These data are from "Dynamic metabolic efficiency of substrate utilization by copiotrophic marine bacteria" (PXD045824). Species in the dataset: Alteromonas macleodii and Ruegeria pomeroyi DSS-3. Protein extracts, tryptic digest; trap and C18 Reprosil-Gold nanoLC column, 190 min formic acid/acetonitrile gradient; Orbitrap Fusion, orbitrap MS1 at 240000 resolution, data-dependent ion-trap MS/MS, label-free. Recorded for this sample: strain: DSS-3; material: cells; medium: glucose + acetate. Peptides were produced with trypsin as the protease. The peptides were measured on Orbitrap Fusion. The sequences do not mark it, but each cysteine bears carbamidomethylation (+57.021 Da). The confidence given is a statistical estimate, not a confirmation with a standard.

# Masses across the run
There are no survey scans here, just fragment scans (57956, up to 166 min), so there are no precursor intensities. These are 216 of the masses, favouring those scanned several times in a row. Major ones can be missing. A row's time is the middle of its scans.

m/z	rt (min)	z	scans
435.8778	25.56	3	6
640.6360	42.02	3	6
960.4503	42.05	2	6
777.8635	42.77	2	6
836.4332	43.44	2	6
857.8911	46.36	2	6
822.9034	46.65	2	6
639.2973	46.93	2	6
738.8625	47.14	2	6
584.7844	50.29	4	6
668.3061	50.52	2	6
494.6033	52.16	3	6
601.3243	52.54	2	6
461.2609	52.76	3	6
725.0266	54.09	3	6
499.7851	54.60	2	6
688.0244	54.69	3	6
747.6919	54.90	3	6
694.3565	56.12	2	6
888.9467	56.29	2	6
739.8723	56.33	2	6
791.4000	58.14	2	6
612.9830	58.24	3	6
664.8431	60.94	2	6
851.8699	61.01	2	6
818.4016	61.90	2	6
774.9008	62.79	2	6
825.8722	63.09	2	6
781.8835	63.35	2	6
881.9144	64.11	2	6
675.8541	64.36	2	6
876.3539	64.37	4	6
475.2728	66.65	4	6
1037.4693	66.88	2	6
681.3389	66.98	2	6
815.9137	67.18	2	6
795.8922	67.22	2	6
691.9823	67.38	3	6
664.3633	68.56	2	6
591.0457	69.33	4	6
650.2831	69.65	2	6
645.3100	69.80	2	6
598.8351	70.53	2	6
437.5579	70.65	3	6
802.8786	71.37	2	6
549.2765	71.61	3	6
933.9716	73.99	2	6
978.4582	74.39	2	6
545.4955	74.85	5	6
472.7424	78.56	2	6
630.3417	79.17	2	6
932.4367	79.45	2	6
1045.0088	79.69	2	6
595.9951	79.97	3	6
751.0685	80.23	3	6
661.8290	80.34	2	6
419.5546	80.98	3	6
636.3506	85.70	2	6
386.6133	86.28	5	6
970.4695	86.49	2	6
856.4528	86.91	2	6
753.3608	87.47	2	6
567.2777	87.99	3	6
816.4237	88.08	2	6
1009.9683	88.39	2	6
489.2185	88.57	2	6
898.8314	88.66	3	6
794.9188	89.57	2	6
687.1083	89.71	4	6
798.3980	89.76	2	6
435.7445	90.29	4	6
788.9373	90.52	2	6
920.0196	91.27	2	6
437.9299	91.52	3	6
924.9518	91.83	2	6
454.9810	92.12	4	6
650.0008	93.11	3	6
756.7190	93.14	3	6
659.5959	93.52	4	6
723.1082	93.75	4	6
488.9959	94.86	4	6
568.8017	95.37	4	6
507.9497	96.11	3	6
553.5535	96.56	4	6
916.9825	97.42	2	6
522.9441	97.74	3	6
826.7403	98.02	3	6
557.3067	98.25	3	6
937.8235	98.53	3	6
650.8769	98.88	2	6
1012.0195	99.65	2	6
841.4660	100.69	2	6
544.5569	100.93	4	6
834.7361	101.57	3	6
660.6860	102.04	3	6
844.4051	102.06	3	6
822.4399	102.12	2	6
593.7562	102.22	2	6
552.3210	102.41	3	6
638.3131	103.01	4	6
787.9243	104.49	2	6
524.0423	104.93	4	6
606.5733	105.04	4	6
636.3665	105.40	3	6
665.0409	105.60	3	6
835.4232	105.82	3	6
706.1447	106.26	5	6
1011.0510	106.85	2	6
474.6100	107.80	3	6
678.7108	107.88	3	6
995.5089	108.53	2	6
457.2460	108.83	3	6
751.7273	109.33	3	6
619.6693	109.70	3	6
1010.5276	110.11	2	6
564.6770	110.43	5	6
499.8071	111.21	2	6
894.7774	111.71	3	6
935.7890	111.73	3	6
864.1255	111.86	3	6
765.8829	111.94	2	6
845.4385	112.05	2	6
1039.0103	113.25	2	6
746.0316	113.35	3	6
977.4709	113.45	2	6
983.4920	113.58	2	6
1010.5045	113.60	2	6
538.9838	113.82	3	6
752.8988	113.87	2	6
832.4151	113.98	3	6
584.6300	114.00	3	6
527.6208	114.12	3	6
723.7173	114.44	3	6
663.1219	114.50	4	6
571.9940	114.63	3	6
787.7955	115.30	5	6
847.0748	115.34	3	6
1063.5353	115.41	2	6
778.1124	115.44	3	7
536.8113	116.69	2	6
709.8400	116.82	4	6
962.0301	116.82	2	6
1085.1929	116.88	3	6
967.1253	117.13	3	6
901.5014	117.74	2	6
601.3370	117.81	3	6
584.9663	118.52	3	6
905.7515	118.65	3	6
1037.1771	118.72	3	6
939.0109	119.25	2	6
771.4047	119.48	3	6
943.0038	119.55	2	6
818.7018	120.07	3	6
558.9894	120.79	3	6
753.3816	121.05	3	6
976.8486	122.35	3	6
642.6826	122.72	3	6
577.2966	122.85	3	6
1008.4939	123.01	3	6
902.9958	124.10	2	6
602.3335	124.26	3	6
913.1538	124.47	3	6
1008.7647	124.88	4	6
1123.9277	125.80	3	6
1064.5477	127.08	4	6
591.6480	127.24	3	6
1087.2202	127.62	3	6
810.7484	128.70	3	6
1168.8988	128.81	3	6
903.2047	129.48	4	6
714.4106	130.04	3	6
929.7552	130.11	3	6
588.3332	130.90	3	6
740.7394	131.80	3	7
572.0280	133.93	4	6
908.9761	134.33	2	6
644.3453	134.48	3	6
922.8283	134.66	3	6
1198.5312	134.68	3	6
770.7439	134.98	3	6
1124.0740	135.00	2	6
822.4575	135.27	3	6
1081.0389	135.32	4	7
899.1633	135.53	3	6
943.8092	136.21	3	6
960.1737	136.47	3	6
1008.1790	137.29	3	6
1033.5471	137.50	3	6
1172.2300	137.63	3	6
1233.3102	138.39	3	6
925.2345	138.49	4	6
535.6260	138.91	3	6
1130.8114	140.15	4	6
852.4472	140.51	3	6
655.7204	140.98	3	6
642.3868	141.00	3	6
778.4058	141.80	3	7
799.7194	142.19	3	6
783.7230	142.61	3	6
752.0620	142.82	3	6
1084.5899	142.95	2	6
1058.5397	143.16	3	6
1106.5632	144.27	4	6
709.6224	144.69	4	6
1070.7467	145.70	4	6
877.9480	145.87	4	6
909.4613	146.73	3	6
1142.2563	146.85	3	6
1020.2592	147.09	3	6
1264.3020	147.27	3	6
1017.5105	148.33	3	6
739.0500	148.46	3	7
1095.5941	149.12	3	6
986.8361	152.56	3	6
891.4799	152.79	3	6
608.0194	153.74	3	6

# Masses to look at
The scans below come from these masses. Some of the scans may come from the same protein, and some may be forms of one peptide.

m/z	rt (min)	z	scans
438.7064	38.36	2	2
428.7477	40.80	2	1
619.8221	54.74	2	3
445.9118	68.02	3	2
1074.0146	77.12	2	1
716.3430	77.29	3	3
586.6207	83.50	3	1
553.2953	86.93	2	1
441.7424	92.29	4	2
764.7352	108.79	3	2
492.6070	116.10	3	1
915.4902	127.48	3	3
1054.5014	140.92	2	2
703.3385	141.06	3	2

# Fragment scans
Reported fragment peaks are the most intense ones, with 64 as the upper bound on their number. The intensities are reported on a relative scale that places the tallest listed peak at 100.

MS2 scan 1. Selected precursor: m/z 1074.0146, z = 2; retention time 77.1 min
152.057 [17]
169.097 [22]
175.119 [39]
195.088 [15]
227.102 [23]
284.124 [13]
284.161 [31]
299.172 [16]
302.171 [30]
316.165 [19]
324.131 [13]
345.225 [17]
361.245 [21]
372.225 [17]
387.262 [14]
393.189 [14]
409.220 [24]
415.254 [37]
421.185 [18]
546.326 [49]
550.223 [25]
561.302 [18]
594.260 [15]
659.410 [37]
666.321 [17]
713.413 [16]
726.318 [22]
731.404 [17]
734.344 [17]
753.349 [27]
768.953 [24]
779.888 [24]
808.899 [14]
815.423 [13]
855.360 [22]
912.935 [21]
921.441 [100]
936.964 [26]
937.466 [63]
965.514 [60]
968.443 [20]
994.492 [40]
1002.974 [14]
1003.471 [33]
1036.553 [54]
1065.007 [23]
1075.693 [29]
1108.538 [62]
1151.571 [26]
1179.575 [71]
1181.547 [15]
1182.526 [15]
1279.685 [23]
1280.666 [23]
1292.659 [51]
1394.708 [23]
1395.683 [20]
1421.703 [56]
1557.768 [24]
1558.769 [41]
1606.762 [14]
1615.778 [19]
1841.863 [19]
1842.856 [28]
Annotated peaks: 175.119 -> y(1) +R; 409.220 -> y(3) +AY; 666.321 -> y(6) +GAE; 753.349 -> y(7) +S; 994.492 -> y(10) +AGL; 1108.538 -> y(11) +N; 1179.575 -> y(12) +A; 1292.659 -> y(13) +L; 1421.703 -> y(14) +E; 1558.769 -> y(15) +H; 779.888 -> y(15)++; 1615.778 -> y(16) +G; 1841.863 -> y(18) +PE; 921.441 -> y(18)++; 1002.974 -> y(19)++ +Y; 726.318 -> b(7); 855.360 -> b(8) +E; 968.443 -> b(9) +L; 912.935 -> y(18)-NH3++; 1065.007 -> prec-H2O++; 195.088 -> int GH; 227.102 -> int PE; 284.124 -> int PEG; 299.172 -> int LAN; 324.131 -> int EGH; 421.185 -> int PEGH; 550.223 -> int PEGHE; 1842.856 -> y(18) M+1
Best hit: AAYPEGHELANAGLSGAEAYR
Conf.: firm
Alternatives: none in contention
Protein: DUF1330 domain-containing protein (SPO2906, Q5LPE2)
Probably mixed in: GSEPAFYDKDAPHGLSELGR (2+, m/z 1073.52): 345.225 -> y(3); 561.302 -> y(5); 731.404 -> y(7); 965.514 -> y(9); 1036.553 -> y(10); 1394.708 -> y(13); 1557.768 -> y(14)

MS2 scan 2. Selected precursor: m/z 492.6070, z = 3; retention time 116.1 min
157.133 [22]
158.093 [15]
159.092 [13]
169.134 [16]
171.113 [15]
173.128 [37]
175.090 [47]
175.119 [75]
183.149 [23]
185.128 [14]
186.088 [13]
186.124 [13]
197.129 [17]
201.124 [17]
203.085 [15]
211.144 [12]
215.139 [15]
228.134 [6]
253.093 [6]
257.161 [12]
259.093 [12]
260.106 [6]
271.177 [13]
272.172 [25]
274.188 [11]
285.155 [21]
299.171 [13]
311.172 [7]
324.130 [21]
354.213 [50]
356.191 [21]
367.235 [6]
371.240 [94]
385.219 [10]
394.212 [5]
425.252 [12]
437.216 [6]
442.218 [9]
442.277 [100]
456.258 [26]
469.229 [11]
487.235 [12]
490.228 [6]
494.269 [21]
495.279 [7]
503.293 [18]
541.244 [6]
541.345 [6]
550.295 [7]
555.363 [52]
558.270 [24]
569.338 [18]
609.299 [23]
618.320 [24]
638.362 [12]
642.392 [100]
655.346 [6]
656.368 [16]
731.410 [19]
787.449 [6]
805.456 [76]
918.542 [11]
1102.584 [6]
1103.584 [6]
Annotated peaks: 175.119 -> y(1) +R; 274.188 -> y(2) +V; 371.240 -> y(3) +P; 186.124 -> y(3)++; 442.277 -> y(4) +A; 555.363 -> y(5) +L; 642.392 -> y(6) +S; 805.456 -> y(7) +Y; 918.542 -> y(8) +L; 203.085 -> b(2) +AM; 260.106 -> b(3) +G; 487.235 -> b(5) +LN; 558.270 -> b(6) +A; 158.093 -> y(1)-NH3; 257.161 -> y(2)-NH3; 354.213 -> y(3)-NH3; 425.252 -> y(4)-NH3; 787.449 -> y(7)-H2O; 541.244 -> b(6)-NH3; 175.090 -> a(2); 157.133 -> int AL-CO; 169.134 -> int PV-CO; 171.113 -> int GL; 173.128 -> int SL-CO; 185.128 -> int AL; 186.088 -> int NA; 197.129 -> int PV; 201.124 -> int SL; 228.134 -> int LN; 285.155 -> int GLN; 299.171 -> int LNA; 356.191 -> int GLNA
Best hit: AMGLNALYSLAPVR
Conf.: firm
Alternatives: none in contention
Protein: 2-octaprenyl-6-methoxyphenol hydroxylase, putative (SPO1371, Q5LTP2)
Probably mixed in: LRDAISPIEEIIDEARK (4+, m/z 492.77): 385.219 -> b(3); 456.258 -> b(4); 503.293 -> y(4); 569.338 -> b(5); 618.320 -> y(5); 656.368 -> b(6); 731.410 -> y(6)

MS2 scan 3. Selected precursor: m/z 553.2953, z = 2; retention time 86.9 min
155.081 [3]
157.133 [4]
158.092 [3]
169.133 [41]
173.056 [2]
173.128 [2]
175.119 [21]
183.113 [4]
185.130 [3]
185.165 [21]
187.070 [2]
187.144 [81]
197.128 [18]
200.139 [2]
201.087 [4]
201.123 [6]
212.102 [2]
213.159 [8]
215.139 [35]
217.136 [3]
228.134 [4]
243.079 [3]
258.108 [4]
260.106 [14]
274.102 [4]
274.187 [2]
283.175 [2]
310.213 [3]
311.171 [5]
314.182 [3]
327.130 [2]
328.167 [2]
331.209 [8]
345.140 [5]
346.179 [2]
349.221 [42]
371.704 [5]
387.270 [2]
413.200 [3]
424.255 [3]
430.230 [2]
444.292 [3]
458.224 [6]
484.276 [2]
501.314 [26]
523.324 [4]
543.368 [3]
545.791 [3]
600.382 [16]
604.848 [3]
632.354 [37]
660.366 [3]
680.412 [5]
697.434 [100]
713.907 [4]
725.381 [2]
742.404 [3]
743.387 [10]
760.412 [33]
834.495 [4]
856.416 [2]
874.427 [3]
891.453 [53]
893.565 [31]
Annotated peaks: 175.119 -> y(1) +R; 274.187 -> y(2) +V; 331.209 -> y(3) +G; 444.292 -> y(4) +L; 501.314 -> y(5) +G; 632.354 -> y(6) +M; 760.412 -> y(7) +Q; 891.453 -> y(8) +M; 215.139 -> b(2) +TL; 346.179 -> b(3) +M; 158.092 -> y(1)-NH3; 314.182 -> y(3)-NH3; 743.387 -> y(7)-NH3; 874.427 -> y(8)-NH3; 197.128 -> b(2)-H2O; 328.167 -> b(3)-H2O; 187.144 -> a(2); 228.134 -> int GLG; 260.106 -> int MQ
Best hit: TLMQMGLGVR
Conf.: firm
Alternatives: none in contention
Protein: 2-octaprenyl-6-methoxyphenol hydroxylase, putative (SPO1371, Q5LTP2)
Probably mixed in: ISGEALMGDQGFGLHPPTVKR (4+, m/z 553.29): 201.123 -> b(2); 458.224 -> b(5); 600.382 -> y(5); 697.434 -> y(6); 834.495 -> y(7)

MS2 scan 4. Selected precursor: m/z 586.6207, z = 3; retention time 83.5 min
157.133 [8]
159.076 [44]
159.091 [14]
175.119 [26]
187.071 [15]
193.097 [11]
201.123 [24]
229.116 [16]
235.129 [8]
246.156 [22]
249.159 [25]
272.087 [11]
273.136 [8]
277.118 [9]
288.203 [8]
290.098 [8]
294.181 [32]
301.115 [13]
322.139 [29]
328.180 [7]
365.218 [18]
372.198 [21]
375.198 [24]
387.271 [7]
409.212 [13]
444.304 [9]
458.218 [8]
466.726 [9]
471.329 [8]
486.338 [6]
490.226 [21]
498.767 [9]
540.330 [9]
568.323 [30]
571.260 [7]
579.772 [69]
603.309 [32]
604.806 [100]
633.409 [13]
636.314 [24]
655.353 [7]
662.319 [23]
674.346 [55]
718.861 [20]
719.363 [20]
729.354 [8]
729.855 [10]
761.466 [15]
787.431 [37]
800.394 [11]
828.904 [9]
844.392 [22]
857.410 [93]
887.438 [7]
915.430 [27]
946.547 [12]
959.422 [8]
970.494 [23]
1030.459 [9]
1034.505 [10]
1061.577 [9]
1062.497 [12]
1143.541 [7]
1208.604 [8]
Annotated peaks: 294.181 -> y(2) +FK; 365.218 -> y(3) +A; 498.767 -> y(8)++; 1208.604 -> y(10) +PD; 604.806 -> y(10)++; 662.319 -> y(11)++ +D; 718.861 -> y(12)++ +I; 800.394 -> y(13)++ +Y; 828.904 -> y(14)++ +G; 159.076 -> b(2) +TG; 322.139 -> b(3) +Y; 719.363 -> y(12)++ M+1
Best hit: TGYIDPDRAQFEAFK
Conf.: firm
Alternatives: none in contention
Protein: DUF1330 domain-containing protein (SPO2906, Q5LPE2)
Probably mixed in: RGSAPVSSDILALDEAR (3+, m/z 586.31): 175.119 -> y(1); 246.156 -> y(2); 372.198 -> b(4); 375.198 -> y(3); 490.226 -> y(4); 568.323 -> b(6); 603.309 -> y(5); 655.353 -> b(7); 674.346 -> y(6); 787.431 -> y(7); 857.410 -> b(9); 970.494 -> b(10)

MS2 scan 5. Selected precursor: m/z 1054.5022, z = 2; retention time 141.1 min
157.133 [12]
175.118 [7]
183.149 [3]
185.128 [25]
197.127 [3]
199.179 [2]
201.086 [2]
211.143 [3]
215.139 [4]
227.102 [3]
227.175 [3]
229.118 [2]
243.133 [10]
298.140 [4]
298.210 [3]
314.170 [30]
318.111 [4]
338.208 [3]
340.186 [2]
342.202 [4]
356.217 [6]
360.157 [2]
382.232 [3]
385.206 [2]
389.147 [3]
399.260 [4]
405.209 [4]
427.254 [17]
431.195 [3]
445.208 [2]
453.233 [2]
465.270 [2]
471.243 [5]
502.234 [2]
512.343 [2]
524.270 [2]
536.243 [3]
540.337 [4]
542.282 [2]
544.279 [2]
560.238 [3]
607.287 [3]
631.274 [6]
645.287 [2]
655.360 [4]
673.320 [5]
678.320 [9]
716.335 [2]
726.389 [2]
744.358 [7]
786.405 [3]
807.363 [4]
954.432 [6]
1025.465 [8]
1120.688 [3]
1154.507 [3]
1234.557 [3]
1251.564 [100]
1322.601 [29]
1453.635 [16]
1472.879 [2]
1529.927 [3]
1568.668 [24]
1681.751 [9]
Annotated peaks: 175.118 -> y(1) +R; 405.209 -> y(3) +TE; 536.243 -> y(4) +M; 607.287 -> y(5) +A; 678.320 -> y(6) +A; 807.363 -> y(7) +E; 954.432 -> y(8) +F; 1025.465 -> y(9) +A; 1154.507 -> y(10) +E; 1251.564 -> y(11) +P; 1322.601 -> y(12) +A; 1453.635 -> y(13) +M; 1568.668 -> y(14) +D; 1681.751 -> y(15) +L; 185.128 -> b(2) +AL; 314.170 -> b(3) +E; 427.254 -> b(4) +L; 540.337 -> b(5) +L; 655.360 -> b(6) +D; 786.405 -> b(7) +M; 157.133 -> a(2); 399.260 -> a(4); 512.343 -> a(5); 199.179 -> int LL-CO; 201.086 -> int EA; 215.139 -> int LE-CO; 227.102 -> int PE; 227.175 -> int LL; 229.118 -> int LD; 243.133 -> int LE; 298.140 -> int APE; 318.111 -> int DMA; 338.208 -> int LEL-H2O; 342.202 -> int LLD; 356.217 -> int LEL; 360.157 -> int LDM; 431.195 -> int LDMA; 445.208 -> int PEAF; 471.243 -> int ELLD; 645.287 -> int PEAFEA
Best hit: ALELLDMAPEAFEAAMTER
Conf.: firm
Alternatives: none in contention
Protein: 2-octaprenyl-6-methoxyphenol hydroxylase, putative (SPO1371, Q5LTP2)

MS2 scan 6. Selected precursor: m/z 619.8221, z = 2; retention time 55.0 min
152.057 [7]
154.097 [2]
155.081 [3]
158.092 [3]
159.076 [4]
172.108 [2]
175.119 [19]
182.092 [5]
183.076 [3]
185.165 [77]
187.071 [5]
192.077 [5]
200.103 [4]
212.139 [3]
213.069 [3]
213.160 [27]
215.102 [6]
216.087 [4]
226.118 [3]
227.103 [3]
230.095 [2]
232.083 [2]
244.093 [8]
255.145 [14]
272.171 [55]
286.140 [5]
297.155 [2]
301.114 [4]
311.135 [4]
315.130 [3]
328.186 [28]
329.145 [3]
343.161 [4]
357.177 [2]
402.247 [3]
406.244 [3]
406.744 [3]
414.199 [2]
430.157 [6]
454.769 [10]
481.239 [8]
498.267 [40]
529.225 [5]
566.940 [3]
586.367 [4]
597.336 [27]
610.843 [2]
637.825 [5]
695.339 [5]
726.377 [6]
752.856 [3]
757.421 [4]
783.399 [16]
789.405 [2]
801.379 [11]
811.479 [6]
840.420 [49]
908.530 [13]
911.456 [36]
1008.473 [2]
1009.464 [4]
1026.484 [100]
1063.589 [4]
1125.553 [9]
Annotated peaks: 175.119 -> y(1) +R; 272.171 -> y(2) +P; 498.267 -> y(4) +PE; 597.336 -> y(5) +V; 726.377 -> y(6) +E; 783.399 -> y(7) +G; 840.420 -> y(8) +G; 911.456 -> y(9) +A; 1026.484 -> y(10) +D; 1125.553 -> y(11) +V; 213.160 -> b(2) +IV; 328.186 -> b(3) +D; 158.092 -> y(1)-NH3; 255.145 -> y(2)-NH3; 481.239 -> y(4)-NH3; 1008.473 -> y(10)-H2O; 1009.464 -> y(10)-NH3; 185.165 -> a(2); 159.076 -> int DA-CO; 187.071 -> int DA; 215.102 -> int VD; 227.103 -> int PE; 244.093 -> int DAG; 286.140 -> int VDA; 301.114 -> int DAGG; 315.130 -> int AGGE; 343.161 -> int VDAG
Best hit: IVDAGGEVPEPR
Conf.: firm
Alternatives: none in contention
Protein: 2-octaprenyl-6-methoxyphenol hydroxylase, putative (SPO1371, Q5LTP2)
Probably mixed in: QAEPPQAIINR (2+, m/z 618.84): 200.103 -> b(2); 329.145 -> b(3); 402.247 -> y(3); 586.367 -> y(5); 811.479 -> y(7); 908.530 -> y(8)

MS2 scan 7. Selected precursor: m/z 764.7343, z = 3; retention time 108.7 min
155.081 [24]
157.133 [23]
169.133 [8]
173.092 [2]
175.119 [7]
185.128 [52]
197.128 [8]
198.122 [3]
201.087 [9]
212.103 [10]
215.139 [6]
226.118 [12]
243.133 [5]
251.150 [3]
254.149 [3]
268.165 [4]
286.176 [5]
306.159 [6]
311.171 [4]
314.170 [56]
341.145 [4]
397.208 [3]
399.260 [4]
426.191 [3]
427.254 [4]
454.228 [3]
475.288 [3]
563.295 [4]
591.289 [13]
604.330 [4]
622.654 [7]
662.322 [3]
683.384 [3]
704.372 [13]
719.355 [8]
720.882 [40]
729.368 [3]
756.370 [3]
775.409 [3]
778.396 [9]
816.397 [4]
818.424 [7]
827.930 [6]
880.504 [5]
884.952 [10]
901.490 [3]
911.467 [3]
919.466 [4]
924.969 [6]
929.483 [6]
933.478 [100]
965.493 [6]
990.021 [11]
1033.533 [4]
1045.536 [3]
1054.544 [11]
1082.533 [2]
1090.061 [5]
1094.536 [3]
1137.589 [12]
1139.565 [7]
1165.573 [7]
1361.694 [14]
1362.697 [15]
Annotated peaks: 175.119 -> y(1) +R; 1137.589 -> y(11); 720.882 -> y(13)++ +FR; 778.396 -> y(14)++ +D; 827.930 -> y(15)++ +V; 884.952 -> y(16)++ +N; 933.478 -> y(17)++ +P; 990.021 -> y(18)++ +L; 1054.544 -> y(19)++ +E; 1090.061 -> y(20)++ +A; 185.128 -> b(2) +LA; 314.170 -> b(3) +E; 427.254 -> b(4) +L; 924.969 -> y(17)-NH3++; 1045.536 -> y(19)-H2O++; 157.133 -> a(2); 286.176 -> a(3); 399.260 -> a(4); 173.092 -> int TA; 201.087 -> int AE; 212.103 -> int PN; 215.139 -> int EL-CO; 243.133 -> int EL; 311.171 -> int PNV; 454.228 -> int ELPN; 729.368 -> int PNVDFR
Best hit: LAELPNVDFRPGTATSSLFTR
Conf.: firm
Alternatives: none in contention
Protein: 2-octaprenyl-6-methoxyphenol hydroxylase, putative (SPO1371, Q5LTP2)
Probably mixed in: GPAPENLHIPVAEFVDENTIK (3+, m/z 764.06): 155.081 -> b(2); 226.118 -> b(3); 475.288 -> y(4); 604.330 -> y(5); 719.355 -> y(6); 816.397 -> b(8); 818.424 -> y(7); 929.483 -> b(9); 965.493 -> y(8); 1094.536 -> y(9); 1165.573 -> y(10); 1361.694 -> y(12)

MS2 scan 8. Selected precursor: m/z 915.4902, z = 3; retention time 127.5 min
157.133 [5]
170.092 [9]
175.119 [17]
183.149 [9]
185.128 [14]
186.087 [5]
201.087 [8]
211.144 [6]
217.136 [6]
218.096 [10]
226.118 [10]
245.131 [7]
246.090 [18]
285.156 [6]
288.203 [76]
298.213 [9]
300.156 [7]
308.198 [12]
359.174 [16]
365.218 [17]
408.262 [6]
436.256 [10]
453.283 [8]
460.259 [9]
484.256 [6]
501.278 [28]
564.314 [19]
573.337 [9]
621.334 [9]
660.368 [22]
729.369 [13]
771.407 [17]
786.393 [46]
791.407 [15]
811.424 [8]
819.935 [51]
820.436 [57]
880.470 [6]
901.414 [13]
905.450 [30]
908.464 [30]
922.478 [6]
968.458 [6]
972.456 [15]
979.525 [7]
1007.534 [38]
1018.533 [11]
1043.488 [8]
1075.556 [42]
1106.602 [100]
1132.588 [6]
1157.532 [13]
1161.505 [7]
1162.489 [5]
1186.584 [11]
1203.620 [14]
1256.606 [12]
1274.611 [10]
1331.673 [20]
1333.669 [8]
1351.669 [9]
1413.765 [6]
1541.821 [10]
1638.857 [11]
Annotated peaks: 175.119 -> y(1) +R; 288.203 -> y(2) +L; 573.337 -> y(5) +LGD; 660.368 -> y(6) +S; 791.407 -> y(7) +M; 905.450 -> y(8) +N; 1018.533 -> y(9) +L; 1075.556 -> y(10) +G; 1203.620 -> y(11) +Q; 1331.673 -> y(13) +GA; 1638.857 -> y(16) +PPI; 819.935 -> y(16)++; 185.128 -> b(2) +IA; 298.213 -> b(3) +L; 771.407 -> b(8); 908.464 -> b(9) +H; 1007.534 -> b(10) +V; 1106.602 -> b(11) +V; 1186.584 -> y(11)-NH3; 811.424 -> y(16)-NH3++; 157.133 -> a(2); 880.470 -> a(9); 183.149 -> int PI-CO; 186.087 -> int QG; 201.087 -> int AE; 211.144 -> int PI; 217.136 -> int LM-CO; 245.131 -> int LM; 285.156 -> int GLN; 308.198 -> int PPI; 365.218 -> int PPIG; 436.256 -> int PPIGA; 564.314 -> int PPIGAQ; 820.436 -> y(16)++ M+1
Best hit: IALMAEAAHVVPPIGAQGLNMSLGDLR
Conf.: firm
Alternatives: none in contention
Protein: 2-octaprenyl-6-methoxyphenol hydroxylase, putative (SPO1371, Q5LTP2)
Probably mixed in: NMITGAAQMDGAILVVNAADGPMPQTR (3+, m/z 914.78): 246.090 -> b(2); 359.174 -> b(3); 501.278 -> y(4); 729.369 -> y(6); 786.393 -> y(7); 901.414 -> y(8); 972.456 -> y(9); 1043.488 -> y(10); 1157.532 -> y(11); 1161.505 -> b(12); 1256.606 -> y(12)

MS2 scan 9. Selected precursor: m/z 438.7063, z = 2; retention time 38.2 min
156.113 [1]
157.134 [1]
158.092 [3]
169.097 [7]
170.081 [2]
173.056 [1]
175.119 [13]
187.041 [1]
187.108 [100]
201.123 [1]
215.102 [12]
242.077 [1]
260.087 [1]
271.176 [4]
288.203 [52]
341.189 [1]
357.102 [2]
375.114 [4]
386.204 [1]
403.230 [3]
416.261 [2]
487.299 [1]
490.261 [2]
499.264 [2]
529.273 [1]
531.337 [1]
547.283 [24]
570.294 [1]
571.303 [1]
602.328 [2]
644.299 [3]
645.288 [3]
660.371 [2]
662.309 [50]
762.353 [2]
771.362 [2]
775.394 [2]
Annotated peaks: 175.119 -> y(1) +R; 288.203 -> y(2) +L; 403.230 -> y(3) +D; 490.261 -> y(4) +S; 547.283 -> y(5) +G; 662.309 -> y(6) +D; 215.102 -> b(2) +DV; 158.092 -> y(1)-NH3; 271.176 -> y(2)-NH3; 386.204 -> y(3)-NH3; 529.273 -> y(5)-H2O; 644.299 -> y(6)-H2O; 645.288 -> y(6)-NH3; 187.108 -> a(2); 173.056 -> int DG; 242.077 -> int DGS-H2O; 260.087 -> int DGS; 375.114 -> int DGSD
Best hit: DVDGSDLR
Conf.: firm
Alternatives: none in contention
Protein: 2-octaprenyl-6-methoxyphenol hydroxylase, putative (SPO1371, Q5LTP2)

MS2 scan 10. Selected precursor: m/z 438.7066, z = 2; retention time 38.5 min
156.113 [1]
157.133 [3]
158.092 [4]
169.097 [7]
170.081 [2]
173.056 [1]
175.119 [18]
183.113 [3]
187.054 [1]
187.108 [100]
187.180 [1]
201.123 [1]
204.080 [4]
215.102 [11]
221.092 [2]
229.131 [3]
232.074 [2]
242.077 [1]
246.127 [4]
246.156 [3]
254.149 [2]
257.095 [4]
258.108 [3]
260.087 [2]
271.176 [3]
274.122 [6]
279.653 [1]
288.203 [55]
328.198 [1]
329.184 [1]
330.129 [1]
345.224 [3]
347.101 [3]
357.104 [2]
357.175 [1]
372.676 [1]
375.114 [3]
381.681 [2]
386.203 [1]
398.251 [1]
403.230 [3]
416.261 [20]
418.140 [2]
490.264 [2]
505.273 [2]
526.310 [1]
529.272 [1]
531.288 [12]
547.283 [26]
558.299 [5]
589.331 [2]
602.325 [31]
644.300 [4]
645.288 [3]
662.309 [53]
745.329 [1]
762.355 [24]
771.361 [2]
Same precursor as scan 9 and at about the same time. The peaks in common include that scan's b(2), y(1), y(2), y(3), y(4), y(5) and y(6).
Annotated peaks: 175.119 -> y(1) +R; 288.203 -> y(2) +L; 403.230 -> y(3) +D; 490.264 -> y(4) +S; 547.283 -> y(5) +G; 662.309 -> y(6) +D; 215.102 -> b(2) +DV; 330.129 -> b(3) +D; 158.092 -> y(1)-NH3; 271.176 -> y(2)-NH3; 386.203 -> y(3)-NH3; 529.272 -> y(5)-H2O; 644.300 -> y(6)-H2O; 645.288 -> y(6)-NH3; 372.676 -> y(7)-NH3++; 187.108 -> a(2); 173.056 -> int DG; 242.077 -> int DGS-H2O; 260.087 -> int DGS; 375.114 -> int DGSD
Best hit: DVDGSDLR
Conf.: firm
Alternatives: none in contention
Protein: 2-octaprenyl-6-methoxyphenol hydroxylase, putative (SPO1371, Q5LTP2)
Probably mixed in: ICADAVAR (2+, m/z 438.22): 246.156 -> y(2); 274.122 -> b(2); 345.224 -> y(3); 416.261 -> y(4); 531.288 -> y(5); 602.325 -> y(6); 762.355 -> y(7)

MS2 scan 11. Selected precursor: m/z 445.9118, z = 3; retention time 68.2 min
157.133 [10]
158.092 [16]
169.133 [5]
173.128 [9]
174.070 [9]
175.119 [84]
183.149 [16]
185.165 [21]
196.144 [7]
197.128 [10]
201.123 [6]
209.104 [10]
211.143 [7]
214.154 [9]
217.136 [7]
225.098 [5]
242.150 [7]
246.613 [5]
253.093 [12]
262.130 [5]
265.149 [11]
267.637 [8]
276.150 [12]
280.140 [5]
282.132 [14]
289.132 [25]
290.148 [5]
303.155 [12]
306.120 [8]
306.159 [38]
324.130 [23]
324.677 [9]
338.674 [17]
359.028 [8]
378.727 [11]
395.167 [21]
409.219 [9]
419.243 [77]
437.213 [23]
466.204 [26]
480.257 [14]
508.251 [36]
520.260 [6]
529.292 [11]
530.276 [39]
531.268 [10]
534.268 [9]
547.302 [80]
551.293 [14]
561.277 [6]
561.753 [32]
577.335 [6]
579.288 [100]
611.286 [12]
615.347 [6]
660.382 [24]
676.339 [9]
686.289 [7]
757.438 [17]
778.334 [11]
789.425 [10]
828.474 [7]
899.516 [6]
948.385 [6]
Annotated peaks: 175.119 -> y(1) +R; 306.159 -> y(2) +M; 419.243 -> y(3) +I; 547.302 -> y(4) +Q; 660.382 -> y(5) +L; 757.438 -> y(6) +P; 828.474 -> y(7) +A; 899.516 -> y(8) +A; 437.213 -> b(4); 508.251 -> b(5) +A; 579.288 -> b(6) +A; 290.148 -> b(6)++; 676.339 -> b(7) +P; 338.674 -> b(7)++; 789.425 -> b(8) +L; 158.092 -> y(1)-NH3; 289.132 -> y(2)-NH3; 529.292 -> y(4)-H2O; 530.276 -> y(4)-NH3; 561.277 -> b(6)-H2O; 157.133 -> a(2); 409.219 -> a(4); 480.257 -> a(5); 551.293 -> a(6); 183.149 -> int PL-CO; 209.104 -> int HA; 211.143 -> int PL; 214.154 -> int LQ-CO; 225.098 -> int DH-CO; 242.150 -> int LQ; 253.093 -> int DH; 280.140 -> int HAA; 324.130 -> int ADH; 395.167 -> int ADHA
Best hit: LADHAAPLQIMR
Conf.: firm
Alternatives: none in contention
Protein: 2-octaprenyl-6-methoxyphenol hydroxylase, putative (SPO1371, Q5LTP2)

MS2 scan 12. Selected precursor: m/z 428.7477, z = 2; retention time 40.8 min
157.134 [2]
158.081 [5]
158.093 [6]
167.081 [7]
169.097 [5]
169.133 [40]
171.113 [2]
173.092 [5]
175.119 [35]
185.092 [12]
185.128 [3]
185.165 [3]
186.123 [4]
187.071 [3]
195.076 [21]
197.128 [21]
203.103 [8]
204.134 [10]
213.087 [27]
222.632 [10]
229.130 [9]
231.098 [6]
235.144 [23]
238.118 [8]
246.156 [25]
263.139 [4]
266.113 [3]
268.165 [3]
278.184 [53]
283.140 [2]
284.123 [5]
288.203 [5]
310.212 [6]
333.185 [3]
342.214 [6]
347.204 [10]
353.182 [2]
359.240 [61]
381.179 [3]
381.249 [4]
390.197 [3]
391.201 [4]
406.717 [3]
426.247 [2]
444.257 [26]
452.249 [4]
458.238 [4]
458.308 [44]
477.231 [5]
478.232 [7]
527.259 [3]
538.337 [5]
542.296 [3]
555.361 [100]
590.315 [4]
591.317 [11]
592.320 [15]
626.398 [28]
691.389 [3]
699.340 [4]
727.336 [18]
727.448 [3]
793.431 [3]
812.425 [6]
Annotated peaks: 175.119 -> y(1) +R; 246.156 -> y(2) +A; 359.240 -> y(3) +I; 458.308 -> y(4) +V; 555.361 -> y(5) +P; 278.184 -> y(5)++; 626.398 -> y(6) +A; 727.448 -> y(7) +T; 231.098 -> b(2) +ET; 158.093 -> y(1)-NH3; 229.130 -> y(2)-NH3; 342.214 -> y(3)-NH3; 538.337 -> y(5)-NH3; 213.087 -> b(2)-H2O; 284.123 -> b(3)-H2O; 381.179 -> b(4)-H2O; 203.103 -> a(2); 157.134 -> int IA-CO; 169.097 -> int AP; 169.133 -> int PV-CO; 173.092 -> int TA; 185.128 -> int IA; 197.128 -> int PV; 268.165 -> int APV; 310.212 -> int PVI; 381.249 -> int APVI
Best hit: ETAPVIAR
Conf.: firm
Alternatives: none in contention
Protein: DUF1330 domain-containing protein (SPO2906, Q5LPE2)

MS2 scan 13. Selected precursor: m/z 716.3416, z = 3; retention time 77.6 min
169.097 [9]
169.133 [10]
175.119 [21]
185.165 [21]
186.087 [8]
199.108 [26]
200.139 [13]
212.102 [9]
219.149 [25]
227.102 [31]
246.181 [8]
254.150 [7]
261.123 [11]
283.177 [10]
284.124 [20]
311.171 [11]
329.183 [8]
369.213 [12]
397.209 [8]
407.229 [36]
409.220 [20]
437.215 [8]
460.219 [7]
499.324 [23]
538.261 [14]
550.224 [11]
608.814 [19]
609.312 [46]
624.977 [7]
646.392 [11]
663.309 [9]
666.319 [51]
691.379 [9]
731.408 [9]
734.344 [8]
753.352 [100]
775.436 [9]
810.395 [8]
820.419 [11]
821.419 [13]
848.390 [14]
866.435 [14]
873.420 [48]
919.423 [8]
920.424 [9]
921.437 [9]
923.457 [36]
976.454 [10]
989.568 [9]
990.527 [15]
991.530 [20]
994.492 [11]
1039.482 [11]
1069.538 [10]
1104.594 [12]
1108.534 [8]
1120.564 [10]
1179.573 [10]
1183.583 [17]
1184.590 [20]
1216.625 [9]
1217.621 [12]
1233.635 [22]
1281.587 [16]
The same neutral mass as scan 1, at another charge and at about the same time. Recurring here: scan 1's y(1), y(3), y(6), y(7), y(10), y(11), y(12) and y(18)++.
Annotated peaks: 175.119 -> y(1) +R; 409.220 -> y(3) +AY; 538.261 -> y(4) +E; 666.319 -> y(6) +GA; 753.352 -> y(7) +S; 866.435 -> y(8) +L; 923.457 -> y(9) +G; 994.492 -> y(10) +A; 1108.534 -> y(11) +N; 1179.573 -> y(12) +A; 921.437 -> y(18)++; 1039.482 -> b(10); 1281.587 -> b(13) +NAG; 261.123 -> y(4)-NH3++; 284.124 -> int PEG; 329.183 -> int AGLS; 437.215 -> int GHEL; 550.224 -> int PEGHE; 663.309 -> int PEGHEL
Best hit: AAYPEGHELANAGLSGAEAYR
Conf.: firm
Alternatives: none in contention
Protein: DUF1330 domain-containing protein (SPO2906, Q5LPE2)
Probably mixed in: LVPEGIEGQVPYK (2+, m/z 714.89): 407.229 -> y(3); 691.379 -> y(6); 820.419 -> y(7); 990.527 -> y(9); 1216.625 -> y(11)

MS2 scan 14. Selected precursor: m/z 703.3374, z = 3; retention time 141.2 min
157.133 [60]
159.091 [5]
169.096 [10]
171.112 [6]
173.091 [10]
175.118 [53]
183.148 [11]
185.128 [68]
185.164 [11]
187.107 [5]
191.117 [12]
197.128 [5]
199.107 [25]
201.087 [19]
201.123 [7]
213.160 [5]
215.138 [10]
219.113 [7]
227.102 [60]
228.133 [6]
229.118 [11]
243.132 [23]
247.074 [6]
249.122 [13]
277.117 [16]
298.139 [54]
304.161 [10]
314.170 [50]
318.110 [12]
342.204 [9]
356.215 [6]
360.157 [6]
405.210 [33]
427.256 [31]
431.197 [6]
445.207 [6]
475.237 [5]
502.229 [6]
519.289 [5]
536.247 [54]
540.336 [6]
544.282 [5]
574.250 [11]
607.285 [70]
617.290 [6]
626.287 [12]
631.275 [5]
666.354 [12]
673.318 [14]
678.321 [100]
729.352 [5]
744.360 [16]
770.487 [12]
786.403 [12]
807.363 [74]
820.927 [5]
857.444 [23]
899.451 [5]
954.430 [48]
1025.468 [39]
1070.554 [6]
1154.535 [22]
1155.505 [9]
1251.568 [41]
Same neutral mass as scan 5, at another charge and at about the same time. The peaks in common include that scan's y(3), y(4), y(5), y(6), y(7), y(8), y(9) and y(11).
Annotated peaks: 175.118 -> y(1) +R; 304.161 -> y(2) +E; 405.210 -> y(3) +T; 536.247 -> y(4) +M; 607.285 -> y(5) +A; 678.321 -> y(6) +A; 807.363 -> y(7) +E; 954.430 -> y(8) +F; 1025.468 -> y(9) +A; 1251.568 -> y(11) +PE; 626.287 -> y(11)++; 185.128 -> b(2) +AL; 314.170 -> b(3) +E; 427.256 -> b(4) +L; 540.336 -> b(5) +L; 786.403 -> b(7) +DM; 857.444 -> b(8) +A; 157.133 -> a(2); 169.096 -> int AP; 173.091 -> int EA-CO; 191.117 -> int AF-CO; 199.107 -> int PE-CO; 201.087 -> int EA; 201.123 -> int LD-CO; 215.138 -> int LE-CO; 219.113 -> int AF; 227.102 -> int PE; 229.118 -> int LD; 243.132 -> int LE; 247.074 -> int DM; 249.122 -> int FE-CO; 277.117 -> int FE; 298.139 -> int APE; 318.110 -> int DMA; 342.204 -> int LLD; 356.215 -> int LEL; 360.157 -> int LDM; 431.197 -> int LDMA; 445.207 -> int PEAF; 574.250 -> int PEAFE
Best hit: ALELLDMAPEAFEAAMTER
Conf.: firm
Alternatives: none in contention
Protein: 2-octaprenyl-6-methoxyphenol hydroxylase, putative (SPO1371, Q5LTP2)

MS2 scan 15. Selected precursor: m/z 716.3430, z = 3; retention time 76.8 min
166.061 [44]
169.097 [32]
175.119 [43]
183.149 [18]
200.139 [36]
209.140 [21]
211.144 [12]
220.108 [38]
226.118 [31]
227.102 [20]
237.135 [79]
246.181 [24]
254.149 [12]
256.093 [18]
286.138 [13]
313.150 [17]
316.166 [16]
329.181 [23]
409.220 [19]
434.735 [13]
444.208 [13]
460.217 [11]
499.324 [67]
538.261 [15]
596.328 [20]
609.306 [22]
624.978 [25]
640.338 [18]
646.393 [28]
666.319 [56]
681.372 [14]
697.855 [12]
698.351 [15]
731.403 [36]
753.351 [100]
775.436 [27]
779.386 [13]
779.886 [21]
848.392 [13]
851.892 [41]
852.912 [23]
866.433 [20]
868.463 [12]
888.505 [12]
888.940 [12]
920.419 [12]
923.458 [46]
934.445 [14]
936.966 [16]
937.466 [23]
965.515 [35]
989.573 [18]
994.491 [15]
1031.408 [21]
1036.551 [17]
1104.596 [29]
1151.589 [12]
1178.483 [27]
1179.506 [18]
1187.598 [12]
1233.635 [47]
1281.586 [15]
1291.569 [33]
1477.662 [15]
The same precursor as scan 13. Shared peaks include that scan's y(1), y(3), y(4), y(6), y(7), y(8), y(9) and y(10).
Annotated peaks: 175.119 -> y(1) +R; 409.220 -> y(3) +AY; 538.261 -> y(4) +E; 666.319 -> y(6) +GA; 753.351 -> y(7) +S; 866.433 -> y(8) +L; 923.458 -> y(9) +G; 994.491 -> y(10) +A; 779.886 -> y(15)++; 1281.586 -> b(13); 329.181 -> int AGLS
Best hit: AAYPEGHELANAGLSGAEAYR
Conf.: firm
Alternatives: none in contention
Protein: DUF1330 domain-containing protein (SPO2906, Q5LPE2)

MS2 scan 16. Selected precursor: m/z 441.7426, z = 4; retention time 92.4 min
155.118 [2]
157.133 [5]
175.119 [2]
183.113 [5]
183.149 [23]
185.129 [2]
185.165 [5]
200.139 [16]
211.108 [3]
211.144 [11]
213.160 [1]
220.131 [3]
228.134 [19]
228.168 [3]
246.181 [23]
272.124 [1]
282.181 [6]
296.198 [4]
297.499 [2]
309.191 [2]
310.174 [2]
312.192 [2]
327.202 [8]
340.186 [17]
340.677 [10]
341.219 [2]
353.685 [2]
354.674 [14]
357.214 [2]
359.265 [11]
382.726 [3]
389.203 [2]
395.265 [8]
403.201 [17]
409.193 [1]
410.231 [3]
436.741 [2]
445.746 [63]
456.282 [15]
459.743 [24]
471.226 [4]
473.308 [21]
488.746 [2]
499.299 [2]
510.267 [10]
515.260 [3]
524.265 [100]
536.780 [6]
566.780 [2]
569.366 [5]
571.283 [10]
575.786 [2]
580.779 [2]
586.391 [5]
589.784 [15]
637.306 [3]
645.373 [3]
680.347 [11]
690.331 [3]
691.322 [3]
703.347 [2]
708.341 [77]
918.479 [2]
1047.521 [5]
Annotated peaks: 246.181 -> y(2) +VK; 359.265 -> y(3) +L; 473.308 -> y(4) +N; 586.391 -> y(5) +L; 185.129 -> b(2) +AL; 571.283 -> b(5) +DRD; 708.341 -> b(6) +H; 354.674 -> b(6)++; 403.201 -> b(7)++ +P; 918.479 -> b(8) +I; 459.743 -> b(8)++; 1047.521 -> b(9) +E; 524.265 -> b(9)++; 589.784 -> b(10)++ +M; 703.347 -> b(12)++ +LN; 456.282 -> y(4)-NH3; 569.366 -> y(5)-NH3; 690.331 -> b(6)-H2O; 515.260 -> b(9)-H2O++; 580.779 -> b(10)-H2O++; 157.133 -> a(2); 680.347 -> a(6); 183.149 -> int PI-CO; 185.165 -> int LV-CO; 200.139 -> int LN-CO; 211.144 -> int PI; 213.160 -> int LV; 228.134 -> int LN; 327.202 -> int NLV; 340.186 -> int PIE; 341.219 -> int LNL; 409.193 -> int RDH; 471.226 -> int PIEM
Best hit: ALDRDHPIEMLNLVK
Conf.: firm
Alternatives: none in contention
Protein: DUF1330 domain-containing protein (SPO2906, Q5LPE2)

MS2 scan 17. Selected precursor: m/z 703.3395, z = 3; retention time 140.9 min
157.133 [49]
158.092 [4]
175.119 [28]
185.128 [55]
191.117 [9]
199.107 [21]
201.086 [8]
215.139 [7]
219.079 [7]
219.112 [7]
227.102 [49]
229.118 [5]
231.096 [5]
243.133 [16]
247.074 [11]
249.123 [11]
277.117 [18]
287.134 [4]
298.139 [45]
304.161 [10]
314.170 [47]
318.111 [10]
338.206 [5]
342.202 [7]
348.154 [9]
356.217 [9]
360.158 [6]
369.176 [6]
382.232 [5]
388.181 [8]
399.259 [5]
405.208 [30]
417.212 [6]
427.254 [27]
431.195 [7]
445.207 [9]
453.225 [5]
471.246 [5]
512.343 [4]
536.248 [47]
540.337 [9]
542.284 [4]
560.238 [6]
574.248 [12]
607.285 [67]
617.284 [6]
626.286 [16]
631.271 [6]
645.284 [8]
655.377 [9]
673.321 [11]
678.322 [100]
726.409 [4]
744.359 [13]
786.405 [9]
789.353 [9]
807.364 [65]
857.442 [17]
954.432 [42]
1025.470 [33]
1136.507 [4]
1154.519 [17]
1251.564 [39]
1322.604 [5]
The same precursor as scan 14 and at about the same time. Shared peaks include scan 14's y(4), y(5), y(6), y(7), y(8), y(9), y(11) and y(11)++.
Annotated peaks: 175.119 -> y(1) +R; 304.161 -> y(2) +E; 405.208 -> y(3) +T; 536.248 -> y(4) +M; 607.285 -> y(5) +A; 678.322 -> y(6) +A; 807.364 -> y(7) +E; 954.432 -> y(8) +F; 1025.470 -> y(9) +A; 1154.519 -> y(10) +E; 1251.564 -> y(11) +P; 626.286 -> y(11)++; 1322.604 -> y(12) +A; 185.128 -> b(2) +AL; 314.170 -> b(3) +E; 427.254 -> b(4) +L; 540.337 -> b(5) +L; 786.405 -> b(7) +DM; 857.442 -> b(8) +A; 158.092 -> y(1)-NH3; 287.134 -> y(2)-NH3; 388.181 -> y(3)-NH3; 789.353 -> y(7)-H2O; 1136.507 -> y(10)-H2O; 617.284 -> y(11)-H2O++; 157.133 -> a(2); 399.259 -> a(4); 512.343 -> a(5); 191.117 -> int AF-CO; 199.107 -> int PE-CO; 201.086 -> int EA; 215.139 -> int LE-CO; 219.079 -> int DM-CO; 219.112 -> int AF; 227.102 -> int PE; 229.118 -> int LD; 231.096 -> int TE; 243.133 -> int LE; 247.074 -> int DM; 249.123 -> int FE-CO; 277.117 -> int FE; 298.139 -> int APE; 318.111 -> int DMA; 338.206 -> int LEL-H2O; 342.202 -> int LLD; 348.154 -> int EAF; 356.217 -> int LEL; 360.158 -> int LDM; 369.176 -> int APEA; 431.195 -> int LDMA; 445.207 -> int PEAF; 471.246 -> int ELLD; 574.248 -> int PEAFE; 645.284 -> int PEAFEA
Best hit: ALELLDMAPEAFEAAMTER
Conf.: firm
Alternatives: none in contention
Protein: 2-octaprenyl-6-methoxyphenol hydroxylase, putative (SPO1371, Q5LTP2)

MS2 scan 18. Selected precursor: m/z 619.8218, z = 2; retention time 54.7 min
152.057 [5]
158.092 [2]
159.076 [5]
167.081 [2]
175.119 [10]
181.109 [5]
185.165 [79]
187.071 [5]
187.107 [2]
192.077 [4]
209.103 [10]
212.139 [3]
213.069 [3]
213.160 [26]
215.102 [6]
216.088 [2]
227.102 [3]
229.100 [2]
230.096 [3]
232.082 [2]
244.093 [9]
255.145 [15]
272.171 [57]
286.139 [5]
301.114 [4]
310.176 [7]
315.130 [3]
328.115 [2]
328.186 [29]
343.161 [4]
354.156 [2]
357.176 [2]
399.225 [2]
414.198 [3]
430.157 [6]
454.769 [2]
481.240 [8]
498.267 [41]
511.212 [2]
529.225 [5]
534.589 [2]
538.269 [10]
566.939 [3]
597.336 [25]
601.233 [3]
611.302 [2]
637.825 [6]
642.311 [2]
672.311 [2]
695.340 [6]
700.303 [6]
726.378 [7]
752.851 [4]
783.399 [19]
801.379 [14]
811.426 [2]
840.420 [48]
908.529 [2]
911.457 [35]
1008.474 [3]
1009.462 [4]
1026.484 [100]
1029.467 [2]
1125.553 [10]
Same precursor as scan 6 and at about the same time. Recurring here: scan 6's y(4), y(5), y(6), y(7), y(8), y(9), y(10) and y(11).
Annotated peaks: 175.119 -> y(1) +R; 272.171 -> y(2) +P; 498.267 -> y(4) +PE; 597.336 -> y(5) +V; 726.378 -> y(6) +E; 783.399 -> y(7) +G; 840.420 -> y(8) +G; 911.457 -> y(9) +A; 1026.484 -> y(10) +D; 1125.553 -> y(11) +V; 213.160 -> b(2) +IV; 328.186 -> b(3) +D; 399.225 -> b(4) +A; 642.311 -> b(7) +GGE; 158.092 -> y(1)-NH3; 255.145 -> y(2)-NH3; 481.240 -> y(4)-NH3; 1008.474 -> y(10)-H2O; 1009.462 -> y(10)-NH3; 310.176 -> b(3)-H2O; 185.165 -> a(2); 159.076 -> int DA-CO; 187.071 -> int DA; 187.107 -> int VD-CO; 215.102 -> int VD; 227.102 -> int PE; 244.093 -> int DAG; 286.139 -> int VDA; 301.114 -> int DAGG; 315.130 -> int AGGE; 343.161 -> int VDAG
Best hit: IVDAGGEVPEPR
Conf.: firm
Alternatives: none in contention
Protein: 2-octaprenyl-6-methoxyphenol hydroxylase, putative (SPO1371, Q5LTP2)
Probably mixed in: HAYDNVPMYK (2+, m/z 619.29): 209.103 -> b(2); 538.269 -> y(4); 601.233 -> b(5); 700.303 -> b(6); 1029.467 -> y(8)

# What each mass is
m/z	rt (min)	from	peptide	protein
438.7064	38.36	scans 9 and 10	DVDGSDLR	2-octaprenyl-6-methoxyphenol hydroxylase, putative (Q5LTP2)
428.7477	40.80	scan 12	ETAPVIAR	DUF1330 domain-containing protein (Q5LPE2)
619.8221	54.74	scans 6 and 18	IVDAGGEVPEPR	2-octaprenyl-6-methoxyphenol hydroxylase, putative (Q5LTP2)
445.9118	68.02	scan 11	LADHAAPLQIMR	2-octaprenyl-6-methoxyphenol hydroxylase, putative (Q5LTP2)
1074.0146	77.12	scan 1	AAYPEGHELANAGLSGAEAYR	DUF1330 domain-containing protein (Q5LPE2)
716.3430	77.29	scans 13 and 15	AAYPEGHELANAGLSGAEAYR	DUF1330 domain-containing protein (Q5LPE2)
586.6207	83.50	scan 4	TGYIDPDRAQFEAFK	DUF1330 domain-containing protein (Q5LPE2)
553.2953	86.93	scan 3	TLMQMGLGVR	2-octaprenyl-6-methoxyphenol hydroxylase, putative (Q5LTP2)
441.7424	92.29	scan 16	ALDRDHPIEMLNLVK	DUF1330 domain-containing protein (Q5LPE2)
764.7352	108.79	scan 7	LAELPNVDFRPGTATSSLFTR	2-octaprenyl-6-methoxyphenol hydroxylase, putative (Q5LTP2)
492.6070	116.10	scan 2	AMGLNALYSLAPVR	2-octaprenyl-6-methoxyphenol hydroxylase, putative (Q5LTP2)
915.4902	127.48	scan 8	IALMAEAAHVVPPIGAQGLNMSLGDLR	2-octaprenyl-6-methoxyphenol hydroxylase, putative (Q5LTP2)
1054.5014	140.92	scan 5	ALELLDMAPEAFEAAMTER	2-octaprenyl-6-methoxyphenol hydroxylase, putative (Q5LTP2)
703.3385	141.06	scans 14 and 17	ALELLDMAPEAFEAAMTER	2-octaprenyl-6-methoxyphenol hydroxylase, putative (Q5LTP2)

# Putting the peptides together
- Scans 1, 4, 12, 13, 15 and 16: 4 peptides of DUF1330 domain-containing protein (SPO2906, Q5LPE2). These scans cover residues 2-31, 36-56 and 61-68 of its 143 residues.
- Scans 2, 3, 5, 6, 7, 8, 9, 10, 11, 14, 17 and 18: 8 peptides of 2-octaprenyl-6-methoxyphenol hydroxylase, putative (SPO1371, Q5LTP2). These scans cover residues 43-50, 71-94, 126-146, 242-260, 292-318, 374-387 and 389-398 of its 398 residues.